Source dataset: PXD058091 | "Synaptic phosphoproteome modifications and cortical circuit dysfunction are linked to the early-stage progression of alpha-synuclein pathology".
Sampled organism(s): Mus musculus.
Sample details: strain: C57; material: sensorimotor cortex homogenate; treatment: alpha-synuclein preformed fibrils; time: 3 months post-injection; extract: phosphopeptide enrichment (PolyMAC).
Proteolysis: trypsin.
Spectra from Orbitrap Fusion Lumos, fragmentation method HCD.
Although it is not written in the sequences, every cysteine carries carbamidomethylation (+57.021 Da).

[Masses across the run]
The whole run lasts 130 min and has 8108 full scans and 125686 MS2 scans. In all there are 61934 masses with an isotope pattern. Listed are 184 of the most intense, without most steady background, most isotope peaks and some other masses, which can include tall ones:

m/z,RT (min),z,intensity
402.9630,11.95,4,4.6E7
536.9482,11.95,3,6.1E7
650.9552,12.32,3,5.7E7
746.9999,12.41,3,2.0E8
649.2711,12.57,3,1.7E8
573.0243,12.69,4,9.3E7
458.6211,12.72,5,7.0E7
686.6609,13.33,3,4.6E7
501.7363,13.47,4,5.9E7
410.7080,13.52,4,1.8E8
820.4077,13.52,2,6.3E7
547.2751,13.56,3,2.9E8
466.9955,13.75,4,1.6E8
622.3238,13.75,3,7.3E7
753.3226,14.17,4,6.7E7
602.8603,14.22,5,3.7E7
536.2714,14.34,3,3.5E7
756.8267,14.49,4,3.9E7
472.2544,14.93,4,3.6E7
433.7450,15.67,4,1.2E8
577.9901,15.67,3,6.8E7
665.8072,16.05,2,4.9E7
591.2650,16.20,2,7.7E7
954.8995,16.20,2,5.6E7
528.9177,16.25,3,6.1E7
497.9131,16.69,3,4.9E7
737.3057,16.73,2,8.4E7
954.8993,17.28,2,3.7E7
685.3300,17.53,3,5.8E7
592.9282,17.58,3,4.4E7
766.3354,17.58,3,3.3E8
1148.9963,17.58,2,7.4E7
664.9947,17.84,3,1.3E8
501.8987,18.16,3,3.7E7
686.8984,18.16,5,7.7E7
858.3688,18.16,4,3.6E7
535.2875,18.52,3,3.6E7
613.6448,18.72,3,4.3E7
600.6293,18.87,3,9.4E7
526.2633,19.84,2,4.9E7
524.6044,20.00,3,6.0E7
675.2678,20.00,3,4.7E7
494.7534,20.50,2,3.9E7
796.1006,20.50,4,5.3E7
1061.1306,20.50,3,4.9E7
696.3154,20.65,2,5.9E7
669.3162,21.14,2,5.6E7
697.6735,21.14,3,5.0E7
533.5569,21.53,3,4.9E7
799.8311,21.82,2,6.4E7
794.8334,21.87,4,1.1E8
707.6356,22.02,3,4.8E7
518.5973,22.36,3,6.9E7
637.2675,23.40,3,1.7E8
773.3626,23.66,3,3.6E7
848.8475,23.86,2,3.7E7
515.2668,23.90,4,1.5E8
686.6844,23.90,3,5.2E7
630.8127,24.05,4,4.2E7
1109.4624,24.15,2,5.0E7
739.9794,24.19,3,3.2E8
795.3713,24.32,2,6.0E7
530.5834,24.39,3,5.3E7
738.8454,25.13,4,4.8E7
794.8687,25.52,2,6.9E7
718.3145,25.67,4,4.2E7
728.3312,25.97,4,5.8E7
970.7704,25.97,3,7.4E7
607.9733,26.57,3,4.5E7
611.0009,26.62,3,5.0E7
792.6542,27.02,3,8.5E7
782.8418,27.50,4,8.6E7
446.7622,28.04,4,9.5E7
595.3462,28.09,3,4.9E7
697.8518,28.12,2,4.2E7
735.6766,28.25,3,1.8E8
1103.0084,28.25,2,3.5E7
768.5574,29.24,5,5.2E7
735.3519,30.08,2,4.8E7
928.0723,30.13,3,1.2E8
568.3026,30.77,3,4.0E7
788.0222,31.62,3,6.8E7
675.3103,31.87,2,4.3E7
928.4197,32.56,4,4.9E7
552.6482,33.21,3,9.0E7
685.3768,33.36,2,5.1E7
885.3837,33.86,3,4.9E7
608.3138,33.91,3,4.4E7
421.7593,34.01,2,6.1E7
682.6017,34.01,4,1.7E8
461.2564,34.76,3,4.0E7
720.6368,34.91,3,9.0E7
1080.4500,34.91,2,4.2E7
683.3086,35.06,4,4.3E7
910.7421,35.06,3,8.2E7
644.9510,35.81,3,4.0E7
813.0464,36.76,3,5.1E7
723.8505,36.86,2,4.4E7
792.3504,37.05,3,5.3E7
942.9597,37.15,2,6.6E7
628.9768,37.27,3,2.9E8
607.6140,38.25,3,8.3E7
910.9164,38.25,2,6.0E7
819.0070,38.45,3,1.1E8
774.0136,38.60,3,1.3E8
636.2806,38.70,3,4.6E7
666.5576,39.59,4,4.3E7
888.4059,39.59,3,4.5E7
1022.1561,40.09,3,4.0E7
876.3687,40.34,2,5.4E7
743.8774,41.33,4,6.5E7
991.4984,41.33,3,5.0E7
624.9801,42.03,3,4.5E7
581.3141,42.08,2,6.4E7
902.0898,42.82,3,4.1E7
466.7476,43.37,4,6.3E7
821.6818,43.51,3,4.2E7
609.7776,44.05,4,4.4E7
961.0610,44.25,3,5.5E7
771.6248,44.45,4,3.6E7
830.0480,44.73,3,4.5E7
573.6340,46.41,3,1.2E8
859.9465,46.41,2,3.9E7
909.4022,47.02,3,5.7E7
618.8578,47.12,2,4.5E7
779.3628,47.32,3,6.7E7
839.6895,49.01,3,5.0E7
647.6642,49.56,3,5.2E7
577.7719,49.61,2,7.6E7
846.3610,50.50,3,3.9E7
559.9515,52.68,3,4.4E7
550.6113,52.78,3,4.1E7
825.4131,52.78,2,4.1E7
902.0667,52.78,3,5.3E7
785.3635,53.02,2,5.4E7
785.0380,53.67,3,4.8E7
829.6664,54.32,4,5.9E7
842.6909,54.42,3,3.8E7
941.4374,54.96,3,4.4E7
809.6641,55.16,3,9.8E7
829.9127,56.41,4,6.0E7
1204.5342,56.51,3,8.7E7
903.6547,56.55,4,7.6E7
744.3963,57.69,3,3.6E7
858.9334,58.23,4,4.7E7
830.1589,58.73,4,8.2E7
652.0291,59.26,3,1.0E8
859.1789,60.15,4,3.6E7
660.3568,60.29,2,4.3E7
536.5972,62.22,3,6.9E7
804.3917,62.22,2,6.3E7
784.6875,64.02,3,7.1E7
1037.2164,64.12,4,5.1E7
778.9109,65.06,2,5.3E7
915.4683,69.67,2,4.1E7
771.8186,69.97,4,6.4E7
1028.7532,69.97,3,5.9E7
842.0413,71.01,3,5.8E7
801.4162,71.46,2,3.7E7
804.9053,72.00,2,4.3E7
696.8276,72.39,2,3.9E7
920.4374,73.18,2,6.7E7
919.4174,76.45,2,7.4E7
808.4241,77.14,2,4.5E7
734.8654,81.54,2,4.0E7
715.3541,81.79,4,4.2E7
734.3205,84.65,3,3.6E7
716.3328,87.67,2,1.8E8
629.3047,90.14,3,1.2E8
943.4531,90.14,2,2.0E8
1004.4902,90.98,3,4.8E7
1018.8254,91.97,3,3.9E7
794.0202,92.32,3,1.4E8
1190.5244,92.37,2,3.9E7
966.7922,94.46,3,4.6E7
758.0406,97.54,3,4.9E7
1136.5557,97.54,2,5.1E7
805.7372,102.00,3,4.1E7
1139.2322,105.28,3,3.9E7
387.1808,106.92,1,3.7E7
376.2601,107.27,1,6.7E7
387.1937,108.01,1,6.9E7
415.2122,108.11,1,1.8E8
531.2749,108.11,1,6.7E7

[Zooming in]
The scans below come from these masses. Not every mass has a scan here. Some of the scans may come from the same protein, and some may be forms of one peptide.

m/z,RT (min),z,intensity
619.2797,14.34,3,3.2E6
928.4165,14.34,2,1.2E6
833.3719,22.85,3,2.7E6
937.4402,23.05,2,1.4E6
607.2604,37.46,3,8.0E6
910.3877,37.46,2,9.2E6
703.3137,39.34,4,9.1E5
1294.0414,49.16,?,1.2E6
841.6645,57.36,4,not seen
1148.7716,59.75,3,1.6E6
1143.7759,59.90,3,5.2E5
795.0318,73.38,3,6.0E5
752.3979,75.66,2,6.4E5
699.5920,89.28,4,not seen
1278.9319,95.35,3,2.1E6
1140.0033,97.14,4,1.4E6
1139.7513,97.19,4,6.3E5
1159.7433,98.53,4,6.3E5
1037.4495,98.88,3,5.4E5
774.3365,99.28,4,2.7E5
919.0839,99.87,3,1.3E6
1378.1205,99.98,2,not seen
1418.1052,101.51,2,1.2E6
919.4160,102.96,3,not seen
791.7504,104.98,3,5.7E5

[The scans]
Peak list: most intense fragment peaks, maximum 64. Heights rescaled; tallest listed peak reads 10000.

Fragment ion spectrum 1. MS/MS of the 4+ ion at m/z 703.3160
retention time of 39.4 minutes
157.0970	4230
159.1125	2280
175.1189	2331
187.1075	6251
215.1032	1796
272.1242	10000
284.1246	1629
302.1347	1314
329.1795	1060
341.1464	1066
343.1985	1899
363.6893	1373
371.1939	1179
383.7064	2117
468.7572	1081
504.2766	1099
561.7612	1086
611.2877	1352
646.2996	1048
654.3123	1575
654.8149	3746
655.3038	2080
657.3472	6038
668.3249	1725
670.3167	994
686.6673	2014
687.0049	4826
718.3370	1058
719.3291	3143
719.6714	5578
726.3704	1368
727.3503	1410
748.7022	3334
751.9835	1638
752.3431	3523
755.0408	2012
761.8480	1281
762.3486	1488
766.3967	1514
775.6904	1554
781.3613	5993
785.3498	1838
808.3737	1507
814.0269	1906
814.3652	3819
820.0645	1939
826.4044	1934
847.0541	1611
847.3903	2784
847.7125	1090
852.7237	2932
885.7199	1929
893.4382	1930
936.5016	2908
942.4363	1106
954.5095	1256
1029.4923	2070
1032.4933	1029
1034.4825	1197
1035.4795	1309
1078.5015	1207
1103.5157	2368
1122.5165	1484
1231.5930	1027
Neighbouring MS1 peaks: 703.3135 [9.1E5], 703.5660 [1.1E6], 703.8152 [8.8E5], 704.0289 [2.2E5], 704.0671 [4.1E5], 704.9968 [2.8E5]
Leading candidate: GVDVSVGSQHEDRKDS[+79.9663]PIS[+79.9663]PHFTR, probability 85%; alternatively something else, probability 15%
Source protein: Lipopolysaccharide-responsive and beige-like anchor protein (Lrba, Q9ESE1)
Matched peaks: 157.0970 b2, 175.1189 y1, 272.1242 b3, 284.1246 int(DVS-H2O), 302.1347 int(DVS), 329.1795 y5++, 343.1985 a4, 363.6893 y6-H3PO4++, 371.1939 b4, 468.7572 y8-H3PO4++, 657.3472 y5, 726.3704 y6-H3PO4, 751.9835 y18+++, 814.0269 y20+++, 814.3652 y20+++ M+1, 847.0541 y21+++, 847.3903 y21+++ M+1, 936.5016 y8-H3PO4, 942.4363 y15-H3PO4++, 1034.4825 y8, 1035.4795 y8 M+1, 1103.5157 y9-H3PO4

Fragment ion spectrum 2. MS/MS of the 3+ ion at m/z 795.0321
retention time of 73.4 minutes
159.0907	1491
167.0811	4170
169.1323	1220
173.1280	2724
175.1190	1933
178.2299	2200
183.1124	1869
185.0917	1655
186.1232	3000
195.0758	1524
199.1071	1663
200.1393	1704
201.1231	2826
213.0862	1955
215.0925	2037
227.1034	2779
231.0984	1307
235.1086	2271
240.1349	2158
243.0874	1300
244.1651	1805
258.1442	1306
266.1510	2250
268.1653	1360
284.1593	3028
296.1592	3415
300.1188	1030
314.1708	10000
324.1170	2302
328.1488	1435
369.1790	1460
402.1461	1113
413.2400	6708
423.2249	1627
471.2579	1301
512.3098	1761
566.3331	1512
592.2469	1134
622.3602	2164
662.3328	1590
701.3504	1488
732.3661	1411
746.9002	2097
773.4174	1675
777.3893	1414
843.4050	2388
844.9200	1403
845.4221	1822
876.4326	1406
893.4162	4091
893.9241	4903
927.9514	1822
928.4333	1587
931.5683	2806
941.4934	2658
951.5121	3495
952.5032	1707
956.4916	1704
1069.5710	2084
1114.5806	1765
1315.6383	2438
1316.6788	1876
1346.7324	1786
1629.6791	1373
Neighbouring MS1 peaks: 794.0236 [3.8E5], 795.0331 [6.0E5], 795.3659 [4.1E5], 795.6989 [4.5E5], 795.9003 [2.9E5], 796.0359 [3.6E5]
Leading candidate: LSTEPS[+79.9663]PEFSNYSEIAKFEK, probability 90%
Source protein: Reticulon-4 (Rtn4, Q99P72)
Matched peaks: 173.1280 a2, 183.1124 b2-H2O, 201.1231 b2, 258.1442 y2-H2O, 284.1593 b3-H2O, 423.2249 y3, 622.3602 y5, 844.9200 y14++, 845.4221 y14++ M+1, 927.9514 y16-H3PO4++, 951.5121 y8, 1114.5806 y9, 1315.6383 y11

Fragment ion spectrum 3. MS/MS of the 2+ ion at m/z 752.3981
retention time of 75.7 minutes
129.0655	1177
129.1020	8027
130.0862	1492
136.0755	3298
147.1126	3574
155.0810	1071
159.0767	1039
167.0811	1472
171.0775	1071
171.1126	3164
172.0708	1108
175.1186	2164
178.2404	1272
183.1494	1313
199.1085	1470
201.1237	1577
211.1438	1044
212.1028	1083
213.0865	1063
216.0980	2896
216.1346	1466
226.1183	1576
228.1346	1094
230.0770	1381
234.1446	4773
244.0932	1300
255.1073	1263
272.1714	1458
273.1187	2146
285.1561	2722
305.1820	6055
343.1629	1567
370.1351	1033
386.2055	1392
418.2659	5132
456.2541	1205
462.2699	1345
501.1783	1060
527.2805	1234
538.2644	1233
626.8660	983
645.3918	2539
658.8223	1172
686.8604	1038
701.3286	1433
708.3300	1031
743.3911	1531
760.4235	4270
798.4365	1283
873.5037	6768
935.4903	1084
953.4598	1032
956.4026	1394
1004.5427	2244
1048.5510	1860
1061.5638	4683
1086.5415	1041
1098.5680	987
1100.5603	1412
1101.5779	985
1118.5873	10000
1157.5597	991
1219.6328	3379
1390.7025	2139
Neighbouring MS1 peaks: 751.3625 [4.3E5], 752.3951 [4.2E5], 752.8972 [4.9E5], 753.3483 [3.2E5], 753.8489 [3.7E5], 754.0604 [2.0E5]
Leading candidate: IGNTGGMLDNILASK, probability 99%
Source protein: ATP-citrate synthase (Acly, Q91V92)
Matched peaks: 129.1020 y1-H2O, 130.0862 y1-NH3, 147.1126 y1, 159.0767 int(TG), 171.1126 b2, 172.0708 int(GN), 216.0980 int(NT), 216.1346 y2-H2O, 228.1346 int(NI), 230.0770 int(DN), 234.1446 y2, 255.1073 int(GNT-H2O), 273.1187 int(GNT), 285.1561 b3, 305.1820 y3, 343.1629 int(LDN), 386.2055 b4, 418.2659 y4, 645.3918 y6, 658.8223 y13-NH3++, 743.3911 parent-H2O++, 760.4235 y7, 873.5037 y8, 1004.5427 y9, 1061.5638 y10, 1118.5873 y11, 1219.6328 y12, 1390.7025 y14

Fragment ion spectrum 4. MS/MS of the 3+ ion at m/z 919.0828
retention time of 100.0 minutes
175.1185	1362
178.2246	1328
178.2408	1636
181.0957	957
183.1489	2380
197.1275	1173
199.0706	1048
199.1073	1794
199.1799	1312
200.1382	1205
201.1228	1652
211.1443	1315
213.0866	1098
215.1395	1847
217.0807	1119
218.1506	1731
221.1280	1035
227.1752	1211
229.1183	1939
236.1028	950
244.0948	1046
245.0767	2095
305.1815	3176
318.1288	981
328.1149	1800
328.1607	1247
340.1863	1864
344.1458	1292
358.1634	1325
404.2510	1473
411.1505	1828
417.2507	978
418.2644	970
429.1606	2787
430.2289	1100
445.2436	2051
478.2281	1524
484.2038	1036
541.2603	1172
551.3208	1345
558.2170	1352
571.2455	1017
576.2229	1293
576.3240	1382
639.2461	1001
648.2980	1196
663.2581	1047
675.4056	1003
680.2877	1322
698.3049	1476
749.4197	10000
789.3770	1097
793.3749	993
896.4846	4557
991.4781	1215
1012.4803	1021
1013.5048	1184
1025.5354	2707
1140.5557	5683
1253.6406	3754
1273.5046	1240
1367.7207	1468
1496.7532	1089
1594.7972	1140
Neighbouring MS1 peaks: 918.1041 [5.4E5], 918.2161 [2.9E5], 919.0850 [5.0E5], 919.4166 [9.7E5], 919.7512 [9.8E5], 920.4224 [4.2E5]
Leading candidate: ESETFSDSS[+79.9663]PIEIIDEFPTFVSAK, probability 65%; alternatively ESETFSDS[+79.9663]SPIEIIDEFPTFVSAK, probability 15%; alternatively something else, probability 20%
Source protein: Reticulon-4 (Rtn4, Q99P72), if the peptide is right
Matched peaks for the first candidate: 181.0957 int(PT-H2O), 183.1489 int(PI-CO), 199.0706 b2-H2O, 199.1073 int(PT), 199.1799 int(II-CO), 200.1382 y2-H2O, 201.1228 y2-NH3, 211.1443 int(PI), 217.0807 b2, 218.1506 y2, 227.1752 int(II), 229.1183 int(ID), 245.0767 int(DE), 305.1815 y3, 318.1288 a3, 328.1149 b3-H2O, 340.1863 int(PIE), 358.1634 int(IDE), 404.2510 y4, 429.1606 b4-H2O, 445.2436 int(PTFV), 551.3208 y5, 576.2229 b5-H2O, 663.2581 b6-H2O, 749.4197 y7, 896.4846 y8, 1025.5354 y9, 1140.5557 y10, 1253.6406 y11

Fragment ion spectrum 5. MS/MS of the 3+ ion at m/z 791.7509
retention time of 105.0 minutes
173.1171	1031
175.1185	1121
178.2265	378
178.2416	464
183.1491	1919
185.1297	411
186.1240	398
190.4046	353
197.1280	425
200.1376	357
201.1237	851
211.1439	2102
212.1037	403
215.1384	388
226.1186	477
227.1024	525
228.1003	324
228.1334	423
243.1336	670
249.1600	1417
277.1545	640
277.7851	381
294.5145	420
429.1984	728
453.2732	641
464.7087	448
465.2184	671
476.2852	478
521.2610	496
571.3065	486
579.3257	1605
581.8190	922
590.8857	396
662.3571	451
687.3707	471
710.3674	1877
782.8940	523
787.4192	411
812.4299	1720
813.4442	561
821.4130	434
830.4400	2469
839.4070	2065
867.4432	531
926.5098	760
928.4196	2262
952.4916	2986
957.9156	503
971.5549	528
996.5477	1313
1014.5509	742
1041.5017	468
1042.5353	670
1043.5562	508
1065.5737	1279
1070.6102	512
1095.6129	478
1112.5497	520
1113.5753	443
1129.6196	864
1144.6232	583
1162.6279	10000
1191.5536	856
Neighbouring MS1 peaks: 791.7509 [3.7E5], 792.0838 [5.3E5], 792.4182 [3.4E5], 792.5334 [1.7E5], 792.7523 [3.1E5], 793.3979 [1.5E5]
Leading candidate: LSTS[+79.9663]PPPPAIAVPLLEMGFSLR, probability 75%; alternatively LST[+79.9663]SPPPPAIAVPLLEMGFSLR, probability 20%
Source protein: HECT-type E3 ubiquitin transferase (Herc1, E9PZP8)
Matched peaks for the first candidate: 175.1185 y1, 183.1491 int(PL-CO), 185.1297 int(AI), 197.1280 int(VP), 201.1237 b2, 211.1439 int(PL), 215.1384 int(LE-CO), 243.1336 int(LE), 453.2732 int(PLLE), 476.2852 int(PPPAI), 579.3257 y5, 581.8190 y10++, 662.3571 b7-H3PO4, 710.3674 y6, 830.4400 b9-H3PO4, 839.4070 y7, 928.4196 b9, 952.4916 y8, 1041.5017 b10, 1065.5737 y9, 1112.5497 b11, 1144.6232 y10-H2O, 1162.6279 y10

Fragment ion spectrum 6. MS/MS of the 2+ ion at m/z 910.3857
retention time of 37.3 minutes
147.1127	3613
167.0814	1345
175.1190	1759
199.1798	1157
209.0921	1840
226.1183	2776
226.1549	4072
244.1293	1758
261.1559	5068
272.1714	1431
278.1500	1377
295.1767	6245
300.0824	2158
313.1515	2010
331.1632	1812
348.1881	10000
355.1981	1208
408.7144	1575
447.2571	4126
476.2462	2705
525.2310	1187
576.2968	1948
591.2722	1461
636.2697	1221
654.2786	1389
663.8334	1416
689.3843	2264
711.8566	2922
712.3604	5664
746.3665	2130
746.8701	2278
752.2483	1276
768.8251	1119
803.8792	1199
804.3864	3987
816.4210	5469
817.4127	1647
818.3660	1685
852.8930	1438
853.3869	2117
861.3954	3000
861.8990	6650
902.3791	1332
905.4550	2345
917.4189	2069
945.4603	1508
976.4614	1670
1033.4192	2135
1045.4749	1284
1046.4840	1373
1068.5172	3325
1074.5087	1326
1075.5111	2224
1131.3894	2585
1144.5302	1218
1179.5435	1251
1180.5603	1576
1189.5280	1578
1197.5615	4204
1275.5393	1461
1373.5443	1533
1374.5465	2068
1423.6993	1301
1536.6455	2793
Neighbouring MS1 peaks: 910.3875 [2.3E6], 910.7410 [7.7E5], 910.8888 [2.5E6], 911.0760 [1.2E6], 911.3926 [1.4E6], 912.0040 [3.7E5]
Leading candidate: DDS[+79.9663]PKEYTDLEVSNK, probability 99%
Source protein: Reticulon-4 (Rtn4, Q99P72)
Matched peaks: 147.1127 y1, 226.1549 int(PK), 244.1293 y2-NH3, 261.1559 y2, 300.0824 b3-H3PO4, 331.1632 y3-NH3, 348.1881 y3, 355.1981 int(PKE), 447.2571 y4, 525.2310 b5-H3PO4, 576.2968 y5, 654.2786 b6-H3PO4, 689.3843 y6, 711.8566 y12++, 746.3665 y13-H3PO4++, 746.8701 y13-H3PO4++ M+1, 752.2483 b6, 803.8792 y14-H3PO4++, 861.3954 parent-H3PO4++, 905.4550 y8, 1033.4192 b9-H3PO4, 1068.5172 y9, 1131.3894 b9, 1179.5435 y10-H2O, 1197.5615 y10, 1275.5393 b11-H3PO4

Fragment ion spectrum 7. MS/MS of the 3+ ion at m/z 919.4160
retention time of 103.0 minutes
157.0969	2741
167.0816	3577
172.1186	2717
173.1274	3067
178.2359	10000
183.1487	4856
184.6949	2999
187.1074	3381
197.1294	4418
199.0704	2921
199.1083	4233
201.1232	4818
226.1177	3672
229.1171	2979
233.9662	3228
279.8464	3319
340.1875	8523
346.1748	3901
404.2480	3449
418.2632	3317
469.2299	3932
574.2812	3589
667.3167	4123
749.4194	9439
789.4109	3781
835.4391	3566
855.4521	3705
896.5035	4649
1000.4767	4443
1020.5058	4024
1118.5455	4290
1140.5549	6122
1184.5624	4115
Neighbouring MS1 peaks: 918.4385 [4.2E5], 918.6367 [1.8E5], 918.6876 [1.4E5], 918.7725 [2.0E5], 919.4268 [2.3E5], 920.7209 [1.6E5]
Leading candidate: ESETFSDSS[+79.9663]PIEIIDEFPTFVSAK at M+1, probability 20%; alternatively ES[+79.9663]ETFSDSSPIEIIDEFPTFVSAK at M+1, probability 15%; alternatively ESETFS[+79.9663]DSSPIEIIDEFPTFVSAK at M+1, probability 10%; alternatively ESET[+79.9663]FSDSSPIEIIDEFPTFVSAK at M+1, probability 5%; alternatively something else, probability 50%
Source protein: Reticulon-4 (Rtn4, Q99P72), if the peptide is right
Matched peaks for the first candidate: 199.0704 b2-H2O, 201.1232 y2-NH3, 340.1875 int(PIE), 346.1748 int(FPT), 404.2480 y4, 749.4194 y7, 896.5035 y8, 1140.5549 y10

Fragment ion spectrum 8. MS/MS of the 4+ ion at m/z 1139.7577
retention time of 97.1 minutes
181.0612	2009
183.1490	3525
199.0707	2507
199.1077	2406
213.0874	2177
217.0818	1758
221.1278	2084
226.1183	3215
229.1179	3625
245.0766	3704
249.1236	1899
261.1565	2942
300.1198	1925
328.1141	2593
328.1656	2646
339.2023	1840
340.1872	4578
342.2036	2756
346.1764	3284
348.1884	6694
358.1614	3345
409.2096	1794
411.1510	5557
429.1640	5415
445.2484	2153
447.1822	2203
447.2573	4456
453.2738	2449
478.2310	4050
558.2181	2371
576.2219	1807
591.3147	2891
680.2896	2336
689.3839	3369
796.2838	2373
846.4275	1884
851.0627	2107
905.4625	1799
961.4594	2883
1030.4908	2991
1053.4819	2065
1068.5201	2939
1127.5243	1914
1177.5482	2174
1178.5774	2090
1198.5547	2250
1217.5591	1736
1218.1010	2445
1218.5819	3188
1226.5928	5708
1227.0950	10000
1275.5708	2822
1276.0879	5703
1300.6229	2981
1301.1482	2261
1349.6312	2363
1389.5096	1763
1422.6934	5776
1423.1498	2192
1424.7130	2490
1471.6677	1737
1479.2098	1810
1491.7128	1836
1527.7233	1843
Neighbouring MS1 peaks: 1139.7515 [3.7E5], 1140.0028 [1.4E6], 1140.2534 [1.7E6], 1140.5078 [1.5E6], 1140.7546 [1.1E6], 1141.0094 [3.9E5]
Against scan 6, this peptide measures about 2736.24 Da heavier. Recurring here: that scan's y2, y3, y4, y6, y8 and y9.
Leading candidate: ESETFSDSS[+79.9663]PIEIIDEFPTFVSAKDDS[+79.9663]PKEYTDLEVSNK, probability 55%; alternatively ESETFSDS[+79.9663]SPIEIIDEFPTFVSAKDDS[+79.9663]PKEYTDLEVSNK, probability 10%; alternatively ESETFSDSS[+79.9663]PIEIIDEFPTFVS[+79.9663]AKDDSPKEYTDLEVSNK, probability 10%; alternatively something else, probability 25%
Source protein: Reticulon-4 (Rtn4, Q99P72), if the peptide is right
Matched peaks for the first candidate: 199.0707 b2-H2O, 217.0818 b2, 261.1565 y2, 328.1141 b3-H2O, 328.1656 int(FPT-H2O), 340.1872 int(PIE), 342.2036 int(IID), 346.1764 int(FPT), 348.1884 y3, 358.1614 int(IDE), 429.1640 b4-H2O, 445.2484 int(PTFV), 447.2573 y4, 453.2738 int(PIEI), 576.2219 b5-H2O, 689.3839 y6, 905.4625 y8, 1053.4819 y18++, 1068.5201 y9, 1226.5928 y22-H3PO4++, 1227.0950 y22-H3PO4++ M+1, 1275.5708 y22++, 1389.5096 b12, 1422.6934 y12

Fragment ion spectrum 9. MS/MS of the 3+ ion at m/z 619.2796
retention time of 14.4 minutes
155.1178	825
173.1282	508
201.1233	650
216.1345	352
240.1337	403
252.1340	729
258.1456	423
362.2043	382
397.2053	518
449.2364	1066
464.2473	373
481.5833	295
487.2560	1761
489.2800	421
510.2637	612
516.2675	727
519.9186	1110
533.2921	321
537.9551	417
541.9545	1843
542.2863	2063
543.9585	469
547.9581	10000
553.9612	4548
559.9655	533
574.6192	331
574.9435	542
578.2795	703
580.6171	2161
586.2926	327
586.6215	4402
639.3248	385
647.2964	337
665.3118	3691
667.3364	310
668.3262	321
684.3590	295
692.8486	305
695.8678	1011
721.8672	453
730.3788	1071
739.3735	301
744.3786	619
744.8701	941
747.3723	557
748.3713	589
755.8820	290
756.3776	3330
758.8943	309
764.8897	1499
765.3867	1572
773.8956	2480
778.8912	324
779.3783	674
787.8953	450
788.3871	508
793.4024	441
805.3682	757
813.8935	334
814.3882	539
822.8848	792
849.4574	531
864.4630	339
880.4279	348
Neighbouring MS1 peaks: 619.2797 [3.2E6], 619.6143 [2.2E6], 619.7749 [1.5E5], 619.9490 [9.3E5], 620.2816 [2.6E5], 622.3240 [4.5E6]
Leading candidate: LSS[+79.9663]LRAS[+79.9663]TSKSESSQK, probability 60%; alternatively LSS[+79.9663]LRAST[+79.9663]SKSESSQK, probability 25%; alternatively LSS[+79.9663]LRASTS[+79.9663]KSESSQK, probability 10%
Source protein: Small ribosomal subunit protein eS6 (Rps6, P62754)
Matched peaks for the first candidate: 173.1282 a2, 201.1233 b2, 258.1456 y2-NH3, 362.2043 y3, 397.2053 y7++, 449.2364 y4, 578.2795 y5, 586.6215 parent-H3PO4+++, 639.3248 y12-H3PO4++, 647.2964 y6-H2O, 665.3118 y6, 695.8678 y13-H3PO4++, 779.3783 y14-H3PO4++, 793.4024 y7, 822.8848 y15-H3PO4++, 880.4279 y8

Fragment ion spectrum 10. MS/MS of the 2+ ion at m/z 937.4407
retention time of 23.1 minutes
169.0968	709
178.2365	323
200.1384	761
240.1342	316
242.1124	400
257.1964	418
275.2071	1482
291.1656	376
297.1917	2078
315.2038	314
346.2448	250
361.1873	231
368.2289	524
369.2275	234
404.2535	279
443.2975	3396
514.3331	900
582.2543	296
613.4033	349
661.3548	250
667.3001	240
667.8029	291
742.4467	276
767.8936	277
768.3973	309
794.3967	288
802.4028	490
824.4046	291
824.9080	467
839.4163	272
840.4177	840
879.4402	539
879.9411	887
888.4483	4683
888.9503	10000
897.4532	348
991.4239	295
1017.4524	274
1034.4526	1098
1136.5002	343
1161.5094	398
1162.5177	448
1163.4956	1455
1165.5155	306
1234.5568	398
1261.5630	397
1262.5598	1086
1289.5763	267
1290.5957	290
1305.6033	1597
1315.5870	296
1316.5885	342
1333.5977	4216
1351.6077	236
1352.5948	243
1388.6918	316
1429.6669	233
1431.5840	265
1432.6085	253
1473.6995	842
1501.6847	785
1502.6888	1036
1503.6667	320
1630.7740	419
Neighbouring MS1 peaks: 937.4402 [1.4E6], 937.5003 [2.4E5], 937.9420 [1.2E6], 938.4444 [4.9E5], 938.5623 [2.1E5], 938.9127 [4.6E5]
Leading candidate: TAS[+79.9663]FSESRADEVAPAKK, probability 85%; alternatively T[+79.9663]ASFSESRADEVAPAKK, probability 10%
Source protein: ATP-citrate synthase (Acly, Q91V92)
Matched peaks for the first candidate: 169.0968 int(AP), 200.1384 int(AK), 240.1342 int(APA), 242.1124 b3-H3PO4, 257.1964 y2-H2O, 275.2071 y2, 297.1917 int(PAK), 346.2448 y3, 368.2289 int(APAK), 443.2975 y4, 514.3331 y5, 582.2543 b11-H3PO4++, 613.4033 y6, 667.3001 b13-H3PO4++, 667.8029 b13-H3PO4++ M+1, 742.4467 y7, 767.8936 y14++, 768.3973 y14++ M+1, 802.4028 y15-H3PO4++, 888.4483 parent-H3PO4++, 1034.4526 b10-H3PO4, 1163.4956 b11-H3PO4, 1262.5598 b12-H3PO4, 1333.5977 b13-H3PO4, 1431.5840 b13, 1501.6847 b15-H3PO4, 1502.6888 b15-H3PO4 M+1

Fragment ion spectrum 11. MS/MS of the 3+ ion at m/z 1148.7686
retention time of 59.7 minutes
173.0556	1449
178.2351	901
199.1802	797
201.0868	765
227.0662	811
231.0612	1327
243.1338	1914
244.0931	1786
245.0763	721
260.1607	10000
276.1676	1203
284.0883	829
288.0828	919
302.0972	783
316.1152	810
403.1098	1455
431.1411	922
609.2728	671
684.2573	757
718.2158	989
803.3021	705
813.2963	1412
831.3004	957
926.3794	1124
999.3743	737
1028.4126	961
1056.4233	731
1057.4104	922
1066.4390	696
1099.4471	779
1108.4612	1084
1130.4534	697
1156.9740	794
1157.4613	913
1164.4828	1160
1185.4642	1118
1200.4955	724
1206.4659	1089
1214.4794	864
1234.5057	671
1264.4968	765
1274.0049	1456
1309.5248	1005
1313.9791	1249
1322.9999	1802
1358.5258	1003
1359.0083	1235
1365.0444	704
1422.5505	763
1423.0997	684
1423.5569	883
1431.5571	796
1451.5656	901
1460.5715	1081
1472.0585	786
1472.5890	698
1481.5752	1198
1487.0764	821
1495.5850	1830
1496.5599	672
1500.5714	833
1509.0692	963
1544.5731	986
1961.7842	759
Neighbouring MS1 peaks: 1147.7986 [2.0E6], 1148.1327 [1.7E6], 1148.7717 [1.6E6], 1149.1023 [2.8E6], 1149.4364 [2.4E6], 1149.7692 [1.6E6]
Leading candidate: DDGDEEGLLTHS[+79.9663]EEELEHS[+79.9663]QDTDAEDGALQ, probability 35%; alternatively DDGDEEGLLT[+79.9663]HSEEELEHS[+79.9663]QDTDAEDGALQ, probability 15%; alternatively DDGDEEGLLT[+79.9663]HS[+79.9663]EEELEHSQDTDAEDGALQ, probability 15%; alternatively DDGDEEGLLTHSEEELEHS[+79.9663]QDT[+79.9663]DAEDGALQ, probability 10%; alternatively something else, probability 25%
Source protein: RNA-binding protein Raly (Raly, Q64012), if the peptide is right
Matched peaks for the first candidate: 231.0612 b2, 243.1338 y2-NH3, 244.0931 int(DGA), 260.1607 y2, 284.0883 int(GDE-H2O), 288.0828 b3, 302.0972 int(GDE), 316.1152 int(EEG), 403.1098 b4, 431.1411 int(GDEE), 718.2158 b7, 803.3021 a8, 813.2963 b8-H2O, 831.3004 b8, 926.3794 b9-H2O, 1164.4828 b11-H2O, 1313.9791 b22++

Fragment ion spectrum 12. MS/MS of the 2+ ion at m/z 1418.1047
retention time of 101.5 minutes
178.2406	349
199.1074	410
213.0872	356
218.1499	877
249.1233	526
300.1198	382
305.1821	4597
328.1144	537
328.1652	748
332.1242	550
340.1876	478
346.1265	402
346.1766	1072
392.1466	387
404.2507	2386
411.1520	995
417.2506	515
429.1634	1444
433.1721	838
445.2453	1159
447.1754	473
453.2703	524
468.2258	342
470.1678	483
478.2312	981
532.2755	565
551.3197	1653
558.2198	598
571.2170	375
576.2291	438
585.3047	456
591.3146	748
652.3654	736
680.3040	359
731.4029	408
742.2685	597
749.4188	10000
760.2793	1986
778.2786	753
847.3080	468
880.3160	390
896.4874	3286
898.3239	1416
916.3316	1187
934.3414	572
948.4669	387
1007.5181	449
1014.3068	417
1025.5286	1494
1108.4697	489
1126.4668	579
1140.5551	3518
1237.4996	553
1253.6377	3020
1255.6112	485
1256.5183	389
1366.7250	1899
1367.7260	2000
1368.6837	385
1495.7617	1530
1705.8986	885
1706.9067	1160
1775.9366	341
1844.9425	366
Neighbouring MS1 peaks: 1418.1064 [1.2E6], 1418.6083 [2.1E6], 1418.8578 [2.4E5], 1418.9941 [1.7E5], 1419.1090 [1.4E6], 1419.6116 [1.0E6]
Leading candidate: ESETFSDS[+79.9663]S[+79.9663]PIEIIDEFPTFVSAK, probability 50%; alternatively ESETFS[+79.9663]DSS[+79.9663]PIEIIDEFPTFVSAK, probability 40%; alternatively ESETFS[+79.9663]DS[+79.9663]SPIEIIDEFPTFVSAK, probability 10%
Source protein: Reticulon-4 (Rtn4, Q99P72)
Matched peaks for the first candidate: 199.1074 int(PT), 218.1499 y2, 249.1233 int(TF), 305.1821 y3, 328.1144 b3-H2O, 328.1652 int(FPT-H2O), 340.1876 int(PIE), 346.1265 b3, 346.1766 int(FPT), 392.1466 int(DEF), 404.2507 y4, 429.1634 b4-H2O, 445.2453 int(PTFV), 447.1754 b4, 453.2703 int(PIEI), 532.2755 int(PTFVS), 551.3197 y5, 576.2291 b5-H2O, 652.3654 y6, 731.4029 y7-H2O, 749.4188 y7, 896.4874 y8, 1007.5181 y9-H2O, 1025.5286 y9, 1140.5551 y10, 1253.6377 y11, 1366.7250 y12, 1367.7260 y12 M+1, 1495.7617 y13, 1705.8986 y15, 1706.9067 y15 M+1

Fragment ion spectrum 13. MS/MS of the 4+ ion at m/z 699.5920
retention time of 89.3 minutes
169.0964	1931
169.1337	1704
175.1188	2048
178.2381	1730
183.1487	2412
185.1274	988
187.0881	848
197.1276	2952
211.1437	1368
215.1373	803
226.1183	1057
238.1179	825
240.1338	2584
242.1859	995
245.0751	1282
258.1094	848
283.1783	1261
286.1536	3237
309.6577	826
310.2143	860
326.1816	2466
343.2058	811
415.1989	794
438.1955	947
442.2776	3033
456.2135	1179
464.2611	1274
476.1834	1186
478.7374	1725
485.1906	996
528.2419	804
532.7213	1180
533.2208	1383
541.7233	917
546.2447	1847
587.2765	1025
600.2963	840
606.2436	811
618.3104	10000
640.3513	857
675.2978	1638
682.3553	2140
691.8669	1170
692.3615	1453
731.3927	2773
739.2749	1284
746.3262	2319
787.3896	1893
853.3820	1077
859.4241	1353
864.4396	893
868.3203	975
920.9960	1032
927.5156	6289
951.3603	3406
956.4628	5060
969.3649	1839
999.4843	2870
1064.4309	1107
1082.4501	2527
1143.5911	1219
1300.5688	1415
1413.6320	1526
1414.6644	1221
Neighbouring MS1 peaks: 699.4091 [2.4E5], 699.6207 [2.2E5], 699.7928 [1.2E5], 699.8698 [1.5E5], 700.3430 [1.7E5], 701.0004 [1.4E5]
Leading candidate: RGS[+79.9663]GSVDETLFALPAASEPVIPSSAEK, probability 50%; alternatively RGSGS[+79.9663]VDETLFALPAASEPVIPSSAEK, probability 35%
Source protein: Reticulon-4 (Rtn4, Q99P72)
Matched peaks for the first candidate: 240.1338 int(PAA), 309.6577 y6++, 310.2143 int(PVI), 464.2611 y9++, 476.1834 b9-H2O++, 485.1906 b9++, 532.7213 b10-H2O++, 533.2208 b10-NH3++, 541.7233 b10++, 600.2963 y6-H2O, 606.2436 b6-H2O, 618.3104 y6, 691.8669 y14++, 731.3927 y7, 739.2749 b7, 868.3203 b8, 927.5156 y9, 951.3603 b9-H2O, 969.3649 b9, 1064.4309 b10-H2O, 1082.4501 b10, 1143.5911 y11, 1300.5688 b12, 1413.6320 b13

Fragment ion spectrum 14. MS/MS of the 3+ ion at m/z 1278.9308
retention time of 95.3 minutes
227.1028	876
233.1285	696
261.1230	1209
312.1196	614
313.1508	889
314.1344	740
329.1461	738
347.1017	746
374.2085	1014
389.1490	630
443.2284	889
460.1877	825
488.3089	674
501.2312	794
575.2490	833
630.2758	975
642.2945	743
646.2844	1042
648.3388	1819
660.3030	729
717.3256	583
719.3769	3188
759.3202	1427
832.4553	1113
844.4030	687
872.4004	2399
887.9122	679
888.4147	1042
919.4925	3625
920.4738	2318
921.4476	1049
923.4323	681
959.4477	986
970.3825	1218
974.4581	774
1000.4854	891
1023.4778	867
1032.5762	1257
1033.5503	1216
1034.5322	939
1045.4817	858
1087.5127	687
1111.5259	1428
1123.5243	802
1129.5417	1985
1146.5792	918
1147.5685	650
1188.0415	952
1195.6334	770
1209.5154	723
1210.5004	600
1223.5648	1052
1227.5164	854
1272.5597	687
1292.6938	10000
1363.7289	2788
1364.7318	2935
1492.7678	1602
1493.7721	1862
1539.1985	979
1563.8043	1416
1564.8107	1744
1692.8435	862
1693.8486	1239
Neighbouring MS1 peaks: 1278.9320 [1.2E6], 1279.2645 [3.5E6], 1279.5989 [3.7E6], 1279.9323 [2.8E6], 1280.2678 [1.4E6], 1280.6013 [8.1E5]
Leading candidate: TSDS[+79.9663]KEEIKEPESFNAAAQEAEAPYISIACDLIK, probability 50%; alternatively TS[+79.9663]DSKEEIKEPESFNAAAQEAEAPYISIACDLIK, probability 35%; alternatively T[+79.9663]SDSKEEIKEPESFNAAAQEAEAPYISIACDLIK, probability 15%
Source protein: Reticulon-4 (Rtn4, Q99P72)
Matched peaks for the first candidate: 227.1028 int(EP), 233.1285 int(PY-CO), 261.1230 int(PY), 314.1344 int(PES), 329.1461 int(AQE), 347.1017 int(ACD), 374.2085 int(PYI), 389.1490 int(CDL), 460.1877 int(IACD), 488.3089 y4, 501.2312 b5-H3PO4, 575.2490 int(PESFN), 630.2758 b6-H3PO4, 646.2844 int(PESFNA), 648.3388 y5, 719.3769 y6, 759.3202 b7-H3PO4, 832.4553 y7, 872.4004 b8-H3PO4, 887.9122 b16-H3PO4++, 888.4147 b16-H3PO4++ M+1, 919.4925 y8, 923.4323 b17-H3PO4++, 970.3825 b8, 1000.4854 b9-H3PO4, 1032.5762 y9, 1129.5417 b10-H3PO4, 1195.6334 y10, 1209.5154 b10-H2O, 1210.5004 b10-NH3, 1227.5164 b10, 1292.6938 y11, 1363.7289 y12, 1364.7318 y12 M+1, 1492.7678 y13, 1493.7721 y13 M+1, 1563.8043 y14, 1564.8107 y14 M+1, 1692.8435 y15, 1693.8486 y15 M+1

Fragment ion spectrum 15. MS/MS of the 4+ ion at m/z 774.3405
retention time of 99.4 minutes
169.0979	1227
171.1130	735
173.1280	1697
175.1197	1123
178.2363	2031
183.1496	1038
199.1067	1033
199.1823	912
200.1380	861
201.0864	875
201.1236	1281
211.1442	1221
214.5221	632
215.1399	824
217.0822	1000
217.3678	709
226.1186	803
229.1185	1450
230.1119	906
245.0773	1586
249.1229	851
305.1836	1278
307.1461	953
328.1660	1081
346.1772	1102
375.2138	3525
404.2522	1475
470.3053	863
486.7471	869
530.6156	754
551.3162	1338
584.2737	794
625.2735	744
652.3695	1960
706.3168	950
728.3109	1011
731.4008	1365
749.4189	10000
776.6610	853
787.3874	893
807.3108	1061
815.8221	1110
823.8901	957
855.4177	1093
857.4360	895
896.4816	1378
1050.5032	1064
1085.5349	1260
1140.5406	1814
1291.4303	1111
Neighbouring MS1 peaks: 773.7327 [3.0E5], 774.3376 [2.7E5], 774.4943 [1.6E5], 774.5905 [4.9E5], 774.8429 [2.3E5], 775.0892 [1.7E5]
Leading candidate: MKESETFS[+79.9663]DSS[+79.9663]PIEIIDEFPTFVSAK, probability 30%; alternatively MKESETFSDS[+79.9663]S[+79.9663]PIEIIDEFPTFVSAK, probability 30%; alternatively MKES[+79.9663]ETFSDSS[+79.9663]PIEIIDEFPTFVSAK, probability 10%; alternatively MKESETFS[+79.9663]DS[+79.9663]SPIEIIDEFPTFVSAK, probability 5%; alternatively something else, probability 25%
Source protein: Reticulon-4 (Rtn4, Q99P72), if the peptide is right
Matched peaks for the first candidate: 171.1130 int(PT-CO), 183.1496 int(PI-CO), 199.1067 int(PT), 200.1380 y2-H2O, 201.1236 y2-NH3, 211.1442 int(PI), 217.0822 int(ES), 229.1185 int(ID), 245.0773 int(DE), 249.1229 int(TF), 305.1836 y3, 328.1660 int(FPT-H2O), 346.1772 int(FPT), 375.2138 y7++, 404.2522 y4, 551.3162 y5, 652.3695 y6, 706.3168 b6, 731.4008 y7-H2O, 749.4189 y7, 815.8221 b14-H3PO4++, 896.4816 y8, 1140.5406 y10, 1291.4303 b11-H3PO4

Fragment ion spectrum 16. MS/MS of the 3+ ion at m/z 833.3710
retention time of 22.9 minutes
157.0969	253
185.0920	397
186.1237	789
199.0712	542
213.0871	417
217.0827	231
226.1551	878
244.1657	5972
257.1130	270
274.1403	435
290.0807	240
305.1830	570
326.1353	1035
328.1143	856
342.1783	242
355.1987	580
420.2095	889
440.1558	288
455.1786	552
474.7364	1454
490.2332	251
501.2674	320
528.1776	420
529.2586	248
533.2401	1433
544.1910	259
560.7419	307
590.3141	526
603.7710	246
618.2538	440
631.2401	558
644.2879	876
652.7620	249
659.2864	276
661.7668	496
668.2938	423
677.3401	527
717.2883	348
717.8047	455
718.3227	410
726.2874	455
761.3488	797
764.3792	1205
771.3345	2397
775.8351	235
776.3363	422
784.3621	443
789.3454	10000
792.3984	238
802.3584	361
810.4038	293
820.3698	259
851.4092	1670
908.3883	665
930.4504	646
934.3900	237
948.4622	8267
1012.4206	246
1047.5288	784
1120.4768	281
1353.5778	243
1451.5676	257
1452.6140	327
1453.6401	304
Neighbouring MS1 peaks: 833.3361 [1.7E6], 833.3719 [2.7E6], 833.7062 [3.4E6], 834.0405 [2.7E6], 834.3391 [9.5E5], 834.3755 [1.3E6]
Leading candidate: GKSS[+79.9663]PKENPDDSEVPSSSGIDSAK, probability 70%; alternatively GKS[+79.9663]SPKENPDDSEVPSSSGIDSAK, probability 30%
Source protein: General transcription factor IIIC, polypeptide 3 (Gtf3c3, Q3TMP1)
Matched peaks for the first candidate: 186.1237 b2, 305.1830 y3, 328.1143 int(PDD), 342.1783 b4-H3PO4, 355.1987 int(PKE), 420.2095 y4, 440.1558 b4, 474.7364 y10++, 529.2586 int(PSSSGI), 544.1910 int(PDDSE), 560.7419 b10++, 590.3141 y6, 618.2538 b11++, 652.7620 b12-H2O++, 661.7668 b12++, 677.3401 y7, 717.2883 b13-H2O++, 726.2874 b13++, 764.3792 y8, 776.3363 b7-H2O, 810.4038 b8-H3PO4, 851.4092 y9, 908.3883 b8, 930.4504 y10-H2O, 948.4622 y10, 1047.5288 y11, 1120.4768 b10, 1353.5778 b13-H3PO4, 1451.5676 b13

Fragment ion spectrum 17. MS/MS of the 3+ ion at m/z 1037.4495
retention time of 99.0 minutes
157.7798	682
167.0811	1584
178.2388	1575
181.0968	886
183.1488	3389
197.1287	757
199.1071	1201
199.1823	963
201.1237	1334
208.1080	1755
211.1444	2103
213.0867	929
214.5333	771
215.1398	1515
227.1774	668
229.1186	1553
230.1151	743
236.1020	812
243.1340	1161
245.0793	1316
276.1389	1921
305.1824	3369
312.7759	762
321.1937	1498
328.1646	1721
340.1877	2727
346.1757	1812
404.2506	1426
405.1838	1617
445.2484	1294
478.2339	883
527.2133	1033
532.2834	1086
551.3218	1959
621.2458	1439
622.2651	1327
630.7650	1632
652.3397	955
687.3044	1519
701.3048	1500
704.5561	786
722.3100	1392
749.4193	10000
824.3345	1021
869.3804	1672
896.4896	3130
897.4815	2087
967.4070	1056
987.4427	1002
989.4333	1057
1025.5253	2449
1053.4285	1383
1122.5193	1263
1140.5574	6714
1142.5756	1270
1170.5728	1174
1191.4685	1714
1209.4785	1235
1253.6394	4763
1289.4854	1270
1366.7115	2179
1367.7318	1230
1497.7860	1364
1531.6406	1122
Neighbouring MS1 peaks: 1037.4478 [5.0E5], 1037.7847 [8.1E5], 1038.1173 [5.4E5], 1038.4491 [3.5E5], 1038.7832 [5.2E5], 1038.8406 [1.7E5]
Leading candidate: M[+15.9949]KESETFS[+79.9663]DSS[+79.9663]PIEIIDEFPTFVSAK, probability 75%; alternatively M[+15.9949]KESETFS[+79.9663]DS[+79.9663]SPIEIIDEFPTFVSAK, probability 15%; alternatively M[+15.9949]KESETFSDS[+79.9663]S[+79.9663]PIEIIDEFPTFVSAK, probability 5%
Source protein: Reticulon-4 (Rtn4, Q99P72)
Matched peaks for the first candidate: 181.0968 int(PT-H2O), 183.1488 int(PI-CO), 199.1071 int(PT), 199.1823 int(II-CO), 201.1237 y2-NH3, 211.1444 int(PI), 215.1398 int(IE-CO), 227.1774 int(II), 229.1186 int(ID), 243.1340 int(IE), 245.0793 int(DE), 276.1389 b2, 305.1824 y3, 328.1646 int(FPT-H2O), 340.1877 int(PIE), 346.1757 int(FPT), 404.2506 y4, 405.1838 b3, 445.2484 int(PTFV), 527.2133 b9-H3PO4++, 551.3218 y5, 621.2458 b5, 722.3100 b6, 749.4193 y7, 869.3804 b7, 896.4896 y8, 1025.5253 y9, 1053.4285 b9-H3PO4, 1140.5574 y10, 1253.6394 y11, 1366.7115 y12

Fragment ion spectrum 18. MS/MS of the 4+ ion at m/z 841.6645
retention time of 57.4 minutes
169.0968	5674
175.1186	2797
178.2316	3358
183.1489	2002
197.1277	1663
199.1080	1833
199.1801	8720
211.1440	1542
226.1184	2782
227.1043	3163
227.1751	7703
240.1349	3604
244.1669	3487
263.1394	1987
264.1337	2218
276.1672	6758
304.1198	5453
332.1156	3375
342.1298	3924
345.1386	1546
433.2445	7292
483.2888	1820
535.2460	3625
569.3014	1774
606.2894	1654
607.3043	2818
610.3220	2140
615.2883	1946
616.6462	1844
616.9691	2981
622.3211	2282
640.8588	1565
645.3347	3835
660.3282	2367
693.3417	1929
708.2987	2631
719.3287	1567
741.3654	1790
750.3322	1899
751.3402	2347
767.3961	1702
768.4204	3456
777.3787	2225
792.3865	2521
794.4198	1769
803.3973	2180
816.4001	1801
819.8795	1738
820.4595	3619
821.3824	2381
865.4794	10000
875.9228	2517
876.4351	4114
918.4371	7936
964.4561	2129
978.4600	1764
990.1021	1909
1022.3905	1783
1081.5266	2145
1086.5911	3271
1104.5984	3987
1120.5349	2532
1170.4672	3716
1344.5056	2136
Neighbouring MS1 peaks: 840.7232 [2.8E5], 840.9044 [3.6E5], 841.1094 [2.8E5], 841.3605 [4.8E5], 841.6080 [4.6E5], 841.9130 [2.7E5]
Leading candidate: LPEDDEPPARPPAPAGAS[+79.9663]PLAEPAAPPSTPAAPK at M+1, probability 90%
Source protein: Reticulon-4 (Rtn4, Q99P72)
Matched peaks: 183.1489 a2, 211.1440 b2, 226.1184 int(PAG), 240.1349 int(APA), 244.1669 y2, 342.1298 int(PED), 433.2445 y9++, 483.2888 y5, 693.3417 b13++, 768.4204 y8, 777.3787 b15++, 865.4794 y9, 875.9228 b18-H3PO4++, 1086.5911 y12-H2O, 1104.5984 y12, 1120.5349 b10

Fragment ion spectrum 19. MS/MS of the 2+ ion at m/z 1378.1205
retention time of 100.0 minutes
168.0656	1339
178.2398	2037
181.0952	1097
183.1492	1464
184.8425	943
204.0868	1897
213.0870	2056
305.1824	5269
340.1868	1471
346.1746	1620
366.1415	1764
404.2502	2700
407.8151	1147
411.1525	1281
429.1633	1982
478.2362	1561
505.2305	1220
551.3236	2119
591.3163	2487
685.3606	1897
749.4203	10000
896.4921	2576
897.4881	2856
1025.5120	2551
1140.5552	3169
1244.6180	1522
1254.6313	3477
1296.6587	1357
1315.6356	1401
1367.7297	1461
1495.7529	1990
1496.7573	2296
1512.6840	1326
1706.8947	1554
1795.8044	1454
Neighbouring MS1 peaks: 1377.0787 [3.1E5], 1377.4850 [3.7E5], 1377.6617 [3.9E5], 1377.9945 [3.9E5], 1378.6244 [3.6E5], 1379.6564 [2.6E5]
Leading candidate: ESETFSDSS[+79.9663]PIEIIDEFPTFVSAK, probability 55%; alternatively ESETFSDS[+79.9663]SPIEIIDEFPTFVSAK, probability 15%; alternatively ESETFS[+79.9663]DSSPIEIIDEFPTFVSAK, probability 10%; alternatively ES[+79.9663]ETFSDSSPIEIIDEFPTFVSAK, probability 5%; alternatively something else, probability 15%
Source protein: Reticulon-4 (Rtn4, Q99P72)
Matched peaks for the first candidate: 305.1824 y3, 340.1868 int(PIE), 346.1746 int(FPT), 404.2502 y4, 429.1633 b4-H2O, 505.2305 int(IDEF), 551.3236 y5, 749.4203 y7, 896.4921 y8, 897.4881 y8 M+1, 1025.5120 y9, 1140.5552 y10, 1495.7529 y13, 1496.7573 y13 M+1

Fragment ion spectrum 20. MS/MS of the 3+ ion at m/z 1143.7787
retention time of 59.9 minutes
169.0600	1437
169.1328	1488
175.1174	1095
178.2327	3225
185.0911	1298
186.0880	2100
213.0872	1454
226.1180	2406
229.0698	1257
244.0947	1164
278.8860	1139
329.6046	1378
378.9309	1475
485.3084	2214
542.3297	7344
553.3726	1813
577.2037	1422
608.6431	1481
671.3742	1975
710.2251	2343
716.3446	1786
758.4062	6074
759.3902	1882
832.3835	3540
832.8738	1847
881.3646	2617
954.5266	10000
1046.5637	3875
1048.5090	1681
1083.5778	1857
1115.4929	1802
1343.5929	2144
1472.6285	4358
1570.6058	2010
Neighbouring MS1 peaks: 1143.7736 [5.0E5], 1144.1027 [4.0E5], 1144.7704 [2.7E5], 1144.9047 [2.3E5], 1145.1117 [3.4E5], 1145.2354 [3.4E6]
Leading candidate: GQMT[+79.9663]EDIRSDVEEPDS[+79.9663]S[+79.9663]DDEPVSEGPQLK, probability 50%; alternatively GQMTEDIRS[+79.9663]DVEEPDS[+79.9663]S[+79.9663]DDEPVSEGPQLK, probability 35%; alternatively something else, probability 15%
Source protein: Ceramide synthase 4 (Cers4, Q9D6J1)
Matched peaks for the first candidate: 169.0600 b2-NH3, 185.0911 int(PD-CO), 186.0880 b2, 213.0872 int(PD), 226.1180 int(PQ), 485.3084 y4, 542.3297 y5, 671.3742 y6, 758.4062 y7, 881.3646 y16-H3PO4++, 954.5266 y9, 1083.5778 y10, 1343.5929 b12-H3PO4, 1472.6285 b13-H3PO4, 1570.6058 b13

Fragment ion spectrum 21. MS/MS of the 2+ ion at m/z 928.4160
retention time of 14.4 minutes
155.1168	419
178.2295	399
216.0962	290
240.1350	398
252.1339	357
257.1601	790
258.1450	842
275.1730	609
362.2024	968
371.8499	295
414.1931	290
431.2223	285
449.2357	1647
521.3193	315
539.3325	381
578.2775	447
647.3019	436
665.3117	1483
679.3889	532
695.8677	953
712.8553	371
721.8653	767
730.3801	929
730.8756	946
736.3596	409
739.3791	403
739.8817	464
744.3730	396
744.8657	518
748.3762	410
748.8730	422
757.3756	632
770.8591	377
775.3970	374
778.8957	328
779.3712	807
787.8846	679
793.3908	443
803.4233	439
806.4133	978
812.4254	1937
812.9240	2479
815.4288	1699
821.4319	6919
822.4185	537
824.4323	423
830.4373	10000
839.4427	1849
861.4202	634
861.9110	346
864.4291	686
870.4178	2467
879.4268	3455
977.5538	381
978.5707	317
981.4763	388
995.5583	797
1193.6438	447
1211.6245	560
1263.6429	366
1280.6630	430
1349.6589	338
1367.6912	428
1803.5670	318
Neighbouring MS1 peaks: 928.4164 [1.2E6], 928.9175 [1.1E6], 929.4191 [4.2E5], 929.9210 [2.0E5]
Leading candidate: LSS[+79.9663]LRAS[+79.9663]TSKSESSQK, probability 50%; alternatively LS[+79.9663]SLRAS[+79.9663]TSKSESSQK, probability 30%; alternatively LSS[+79.9663]LRASTS[+79.9663]KSESSQK, probability 5%; alternatively something else, probability 15%
Source protein: Small ribosomal subunit protein eS6 (Rps6, P62754)
Matched peaks for the first candidate: 257.1601 y2-H2O, 258.1450 y2-NH3, 275.1730 y2, 362.2024 y3, 431.2223 y4-H2O, 449.2357 y4, 539.3325 b5-H3PO4, 578.2775 y5, 647.3019 y6-H2O, 665.3117 y6, 695.8677 y13-H3PO4++, 744.8657 y13++, 775.3970 y7-H2O, 779.3712 y14-H3PO4++, 793.3908 y7, 879.4268 parent-H3PO4++, 981.4763 y9

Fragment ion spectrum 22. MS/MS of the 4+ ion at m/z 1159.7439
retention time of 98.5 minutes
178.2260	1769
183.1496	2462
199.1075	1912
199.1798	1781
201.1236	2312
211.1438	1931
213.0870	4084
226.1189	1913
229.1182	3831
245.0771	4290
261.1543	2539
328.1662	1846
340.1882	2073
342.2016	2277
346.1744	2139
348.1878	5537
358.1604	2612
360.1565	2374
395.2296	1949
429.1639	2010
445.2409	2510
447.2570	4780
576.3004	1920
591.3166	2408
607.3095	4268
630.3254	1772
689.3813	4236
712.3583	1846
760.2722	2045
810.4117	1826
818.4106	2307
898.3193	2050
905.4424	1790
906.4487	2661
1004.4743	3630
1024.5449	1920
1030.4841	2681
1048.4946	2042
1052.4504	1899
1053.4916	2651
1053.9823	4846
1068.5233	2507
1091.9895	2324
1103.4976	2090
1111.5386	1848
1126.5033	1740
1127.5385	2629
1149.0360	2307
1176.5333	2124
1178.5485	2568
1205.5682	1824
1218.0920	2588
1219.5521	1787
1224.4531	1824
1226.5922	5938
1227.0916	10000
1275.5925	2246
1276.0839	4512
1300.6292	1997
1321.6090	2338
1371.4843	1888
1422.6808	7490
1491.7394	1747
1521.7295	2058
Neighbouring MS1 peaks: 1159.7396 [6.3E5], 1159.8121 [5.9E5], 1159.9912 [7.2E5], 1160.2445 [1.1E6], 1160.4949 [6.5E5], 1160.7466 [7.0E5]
Compared with scan 6, this peptide measures about 2816.19 Da heavier. Recurring here: scan 6's y2, y3, y4, y5, y6, y8 and y9.
Leading candidate: ESET[+79.9663]FSDSS[+79.9663]PIEIIDEFPTFVS[+79.9663]AKDDSPKEYTDLEVSNK, probability 60%; alternatively ESET[+79.9663]FSDS[+79.9663]SPIEIIDEFPTFVS[+79.9663]AKDDSPKEYTDLEVSNK, probability 15%; alternatively ESET[+79.9663]FS[+79.9663]DSSPIEIIDEFPTFVS[+79.9663]AKDDSPKEYTDLEVSNK, probability 10%; alternatively something else, probability 15%
Source protein: Reticulon-4 (Rtn4, Q99P72)
Matched peaks for the first candidate: 261.1543 y2, 328.1662 int(FPT-H2O), 340.1882 int(PIE), 342.2016 int(IID), 346.1744 int(FPT), 348.1878 y3, 358.1604 int(IDE), 429.1639 b4-H3PO4, 447.2570 y4, 576.3004 y5, 689.3813 y6, 905.4424 y8, 1004.4743 y18-H3PO4++, 1068.5233 y9, 1127.5385 y20-H3PO4++, 1176.5333 y20++, 1226.5922 y22-H3PO4++, 1227.0916 y22-H3PO4++ M+1, 1275.5925 y22++, 1276.0839 y22++ M+1, 1321.6090 y34+++, 1371.4843 b12-H3PO4, 1491.7394 y13-H2O

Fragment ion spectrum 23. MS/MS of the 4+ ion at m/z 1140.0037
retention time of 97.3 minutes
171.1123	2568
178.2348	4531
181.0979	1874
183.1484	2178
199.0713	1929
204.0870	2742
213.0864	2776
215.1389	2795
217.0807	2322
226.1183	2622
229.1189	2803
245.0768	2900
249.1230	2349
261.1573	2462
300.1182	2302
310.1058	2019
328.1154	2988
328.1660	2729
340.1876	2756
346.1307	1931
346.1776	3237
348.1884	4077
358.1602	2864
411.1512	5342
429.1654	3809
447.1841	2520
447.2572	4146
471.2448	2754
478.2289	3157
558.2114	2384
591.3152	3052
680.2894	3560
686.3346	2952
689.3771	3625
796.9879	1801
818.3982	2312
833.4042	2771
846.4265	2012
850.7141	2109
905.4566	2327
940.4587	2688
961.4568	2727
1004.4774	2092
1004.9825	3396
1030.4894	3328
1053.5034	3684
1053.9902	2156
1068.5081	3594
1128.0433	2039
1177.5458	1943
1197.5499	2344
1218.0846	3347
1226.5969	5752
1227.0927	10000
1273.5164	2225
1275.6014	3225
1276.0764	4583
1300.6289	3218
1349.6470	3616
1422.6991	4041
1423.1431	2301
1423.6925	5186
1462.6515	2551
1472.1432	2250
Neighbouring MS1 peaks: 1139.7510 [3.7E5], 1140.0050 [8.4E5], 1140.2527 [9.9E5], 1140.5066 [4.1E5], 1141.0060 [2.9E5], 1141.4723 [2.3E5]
Leading candidate: ESETFSDSS[+79.9663]PIEIIDEFPTFVSAKDDS[+79.9663]PKEYTDLEVSNK at M+1, probability 50%; alternatively ESETFSDSS[+79.9663]PIEIIDEFPTFVS[+79.9663]AKDDSPKEYTDLEVSNK at M+1, probability 15%; alternatively ESETFSDS[+79.9663]SPIEIIDEFPTFVSAKDDS[+79.9663]PKEYTDLEVSNK at M+1, probability 10%; alternatively ESETFS[+79.9663]DSSPIEIIDEFPTFVSAKDDS[+79.9663]PKEYTDLEVSNK at M+1, probability 5%; alternatively something else, probability 20%
Source protein: Reticulon-4 (Rtn4, Q99P72), if the peptide is right
Matched peaks for the first candidate: 199.0713 b2-H2O, 217.0807 b2, 261.1573 y2, 328.1154 b3-H2O, 328.1660 int(FPT-H2O), 340.1876 int(PIE), 346.1307 b3, 346.1776 int(FPT), 348.1884 y3, 358.1602 int(IDE), 429.1654 b4-H2O, 447.2572 y4, 471.2448 int(EIID), 689.3771 y6, 850.7141 y22+++, 905.4566 y8, 1004.4774 y18-H3PO4++, 1004.9825 y18-H3PO4++ M+1, 1068.5081 y9, 1197.5499 y10, 1226.5969 y22-H3PO4++, 1227.0927 y22-H3PO4++ M+1, 1275.6014 y22++, 1422.6991 y12, 1423.6925 y12 M+1, 1462.6515 y25-NH3++

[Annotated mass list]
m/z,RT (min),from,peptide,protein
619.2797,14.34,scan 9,LSS[+79.9663]LRAS[+79.9663]TSKSESSQK (site uncertain),Rps6
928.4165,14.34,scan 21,LSS[+79.9663]LRAS[+79.9663]TSKSESSQK (site uncertain),Rps6
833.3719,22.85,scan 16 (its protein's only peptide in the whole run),GKSS[+79.9663]PKENPDDSEVPSSSGIDSAK (site uncertain),Gtf3c3 (rests on one peptide)
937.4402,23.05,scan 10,TAS[+79.9663]FSESRADEVAPAKK (site uncertain),Acly
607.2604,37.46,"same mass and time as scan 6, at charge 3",DDS[+79.9663]PKEYTDLEVSNK,Rtn4
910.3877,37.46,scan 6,DDS[+79.9663]PKEYTDLEVSNK,Rtn4
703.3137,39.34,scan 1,GVDVSVGSQHEDRKDS[+79.9663]PIS[+79.9663]PHFTR,Lrba
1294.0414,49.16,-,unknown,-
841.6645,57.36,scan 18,LPEDDEPPARPPAPAGAS[+79.9663]PLAEPAAPPSTPAAPK at M+1,Rtn4
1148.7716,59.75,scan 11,DDGDEEGLLTHS[+79.9663]EEELEHS[+79.9663]QDTDAEDGALQ (only a guess),"Raly, if the peptide is right"
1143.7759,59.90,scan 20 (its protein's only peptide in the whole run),GQMT[+79.9663]EDIRSDVEEPDS[+79.9663]S[+79.9663]DDEPVSEGPQLK (site uncertain),Cers4 (rests on one peptide)
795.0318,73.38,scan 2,LSTEPS[+79.9663]PEFSNYSEIAKFEK,Rtn4
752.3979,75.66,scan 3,IGNTGGMLDNILASK,Acly
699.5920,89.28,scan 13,RGS[+79.9663]GSVDETLFALPAASEPVIPSSAEK (site uncertain),Rtn4
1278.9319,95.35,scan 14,TSDS[+79.9663]KEEIKEPESFNAAAQEAEAPYISIACDLIK (site uncertain),Rtn4
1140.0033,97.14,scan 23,ESETFSDSS[+79.9663]PIEIIDEFPTFVSAKDDS[+79.9663]PKEYTDLEVSNK at M+1 (only a guess),"Rtn4, if the peptide is right"
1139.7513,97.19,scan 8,ESETFSDSS[+79.9663]PIEIIDEFPTFVSAKDDS[+79.9663]PKEYTDLEVSNK (uncertain),"Rtn4, if the peptide is right"
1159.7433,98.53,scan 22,ESET[+79.9663]FSDSS[+79.9663]PIEIIDEFPTFVS[+79.9663]AKDDSPKEYTDLEVSNK (site uncertain),Rtn4
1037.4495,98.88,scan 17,M[+15.9949]KESETFS[+79.9663]DSS[+79.9663]PIEIIDEFPTFVSAK (site uncertain),Rtn4
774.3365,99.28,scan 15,MKESETFS[+79.9663]DSS[+79.9663]PIEIIDEFPTFVSAK (only a guess),"Rtn4, if the peptide is right"
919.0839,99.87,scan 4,ESETFSDSS[+79.9663]PIEIIDEFPTFVSAK (uncertain),"Rtn4, if the peptide is right"
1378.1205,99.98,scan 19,ESETFSDSS[+79.9663]PIEIIDEFPTFVSAK (site uncertain),Rtn4
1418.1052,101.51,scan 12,ESETFSDS[+79.9663]S[+79.9663]PIEIIDEFPTFVSAK (site uncertain),Rtn4
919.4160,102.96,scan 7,ESETFSDSS[+79.9663]PIEIIDEFPTFVSAK at M+1 (only a guess),"Rtn4, if the peptide is right"
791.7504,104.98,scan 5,LSTS[+79.9663]PPPPAIAVPLLEMGFSLR (site uncertain),Herc1

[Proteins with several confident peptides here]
- Scans 2, 6, 12, 13, 14, 17, 18, 19 and 22: 8 peptides of Reticulon-4 (Rtn4, Q99P72). These scans cover residues 128-161, 163-189, 648-681, 685-704 and 829-869 of its 1162 residues. Scans 4, 7, 8, 15 and 23 may belong here too.
- Scans 3 and 10: 2 peptides of ATP-citrate synthase (Acly, Q91V92). These scans cover residues 453-469 and 626-640 of its 1091 residues.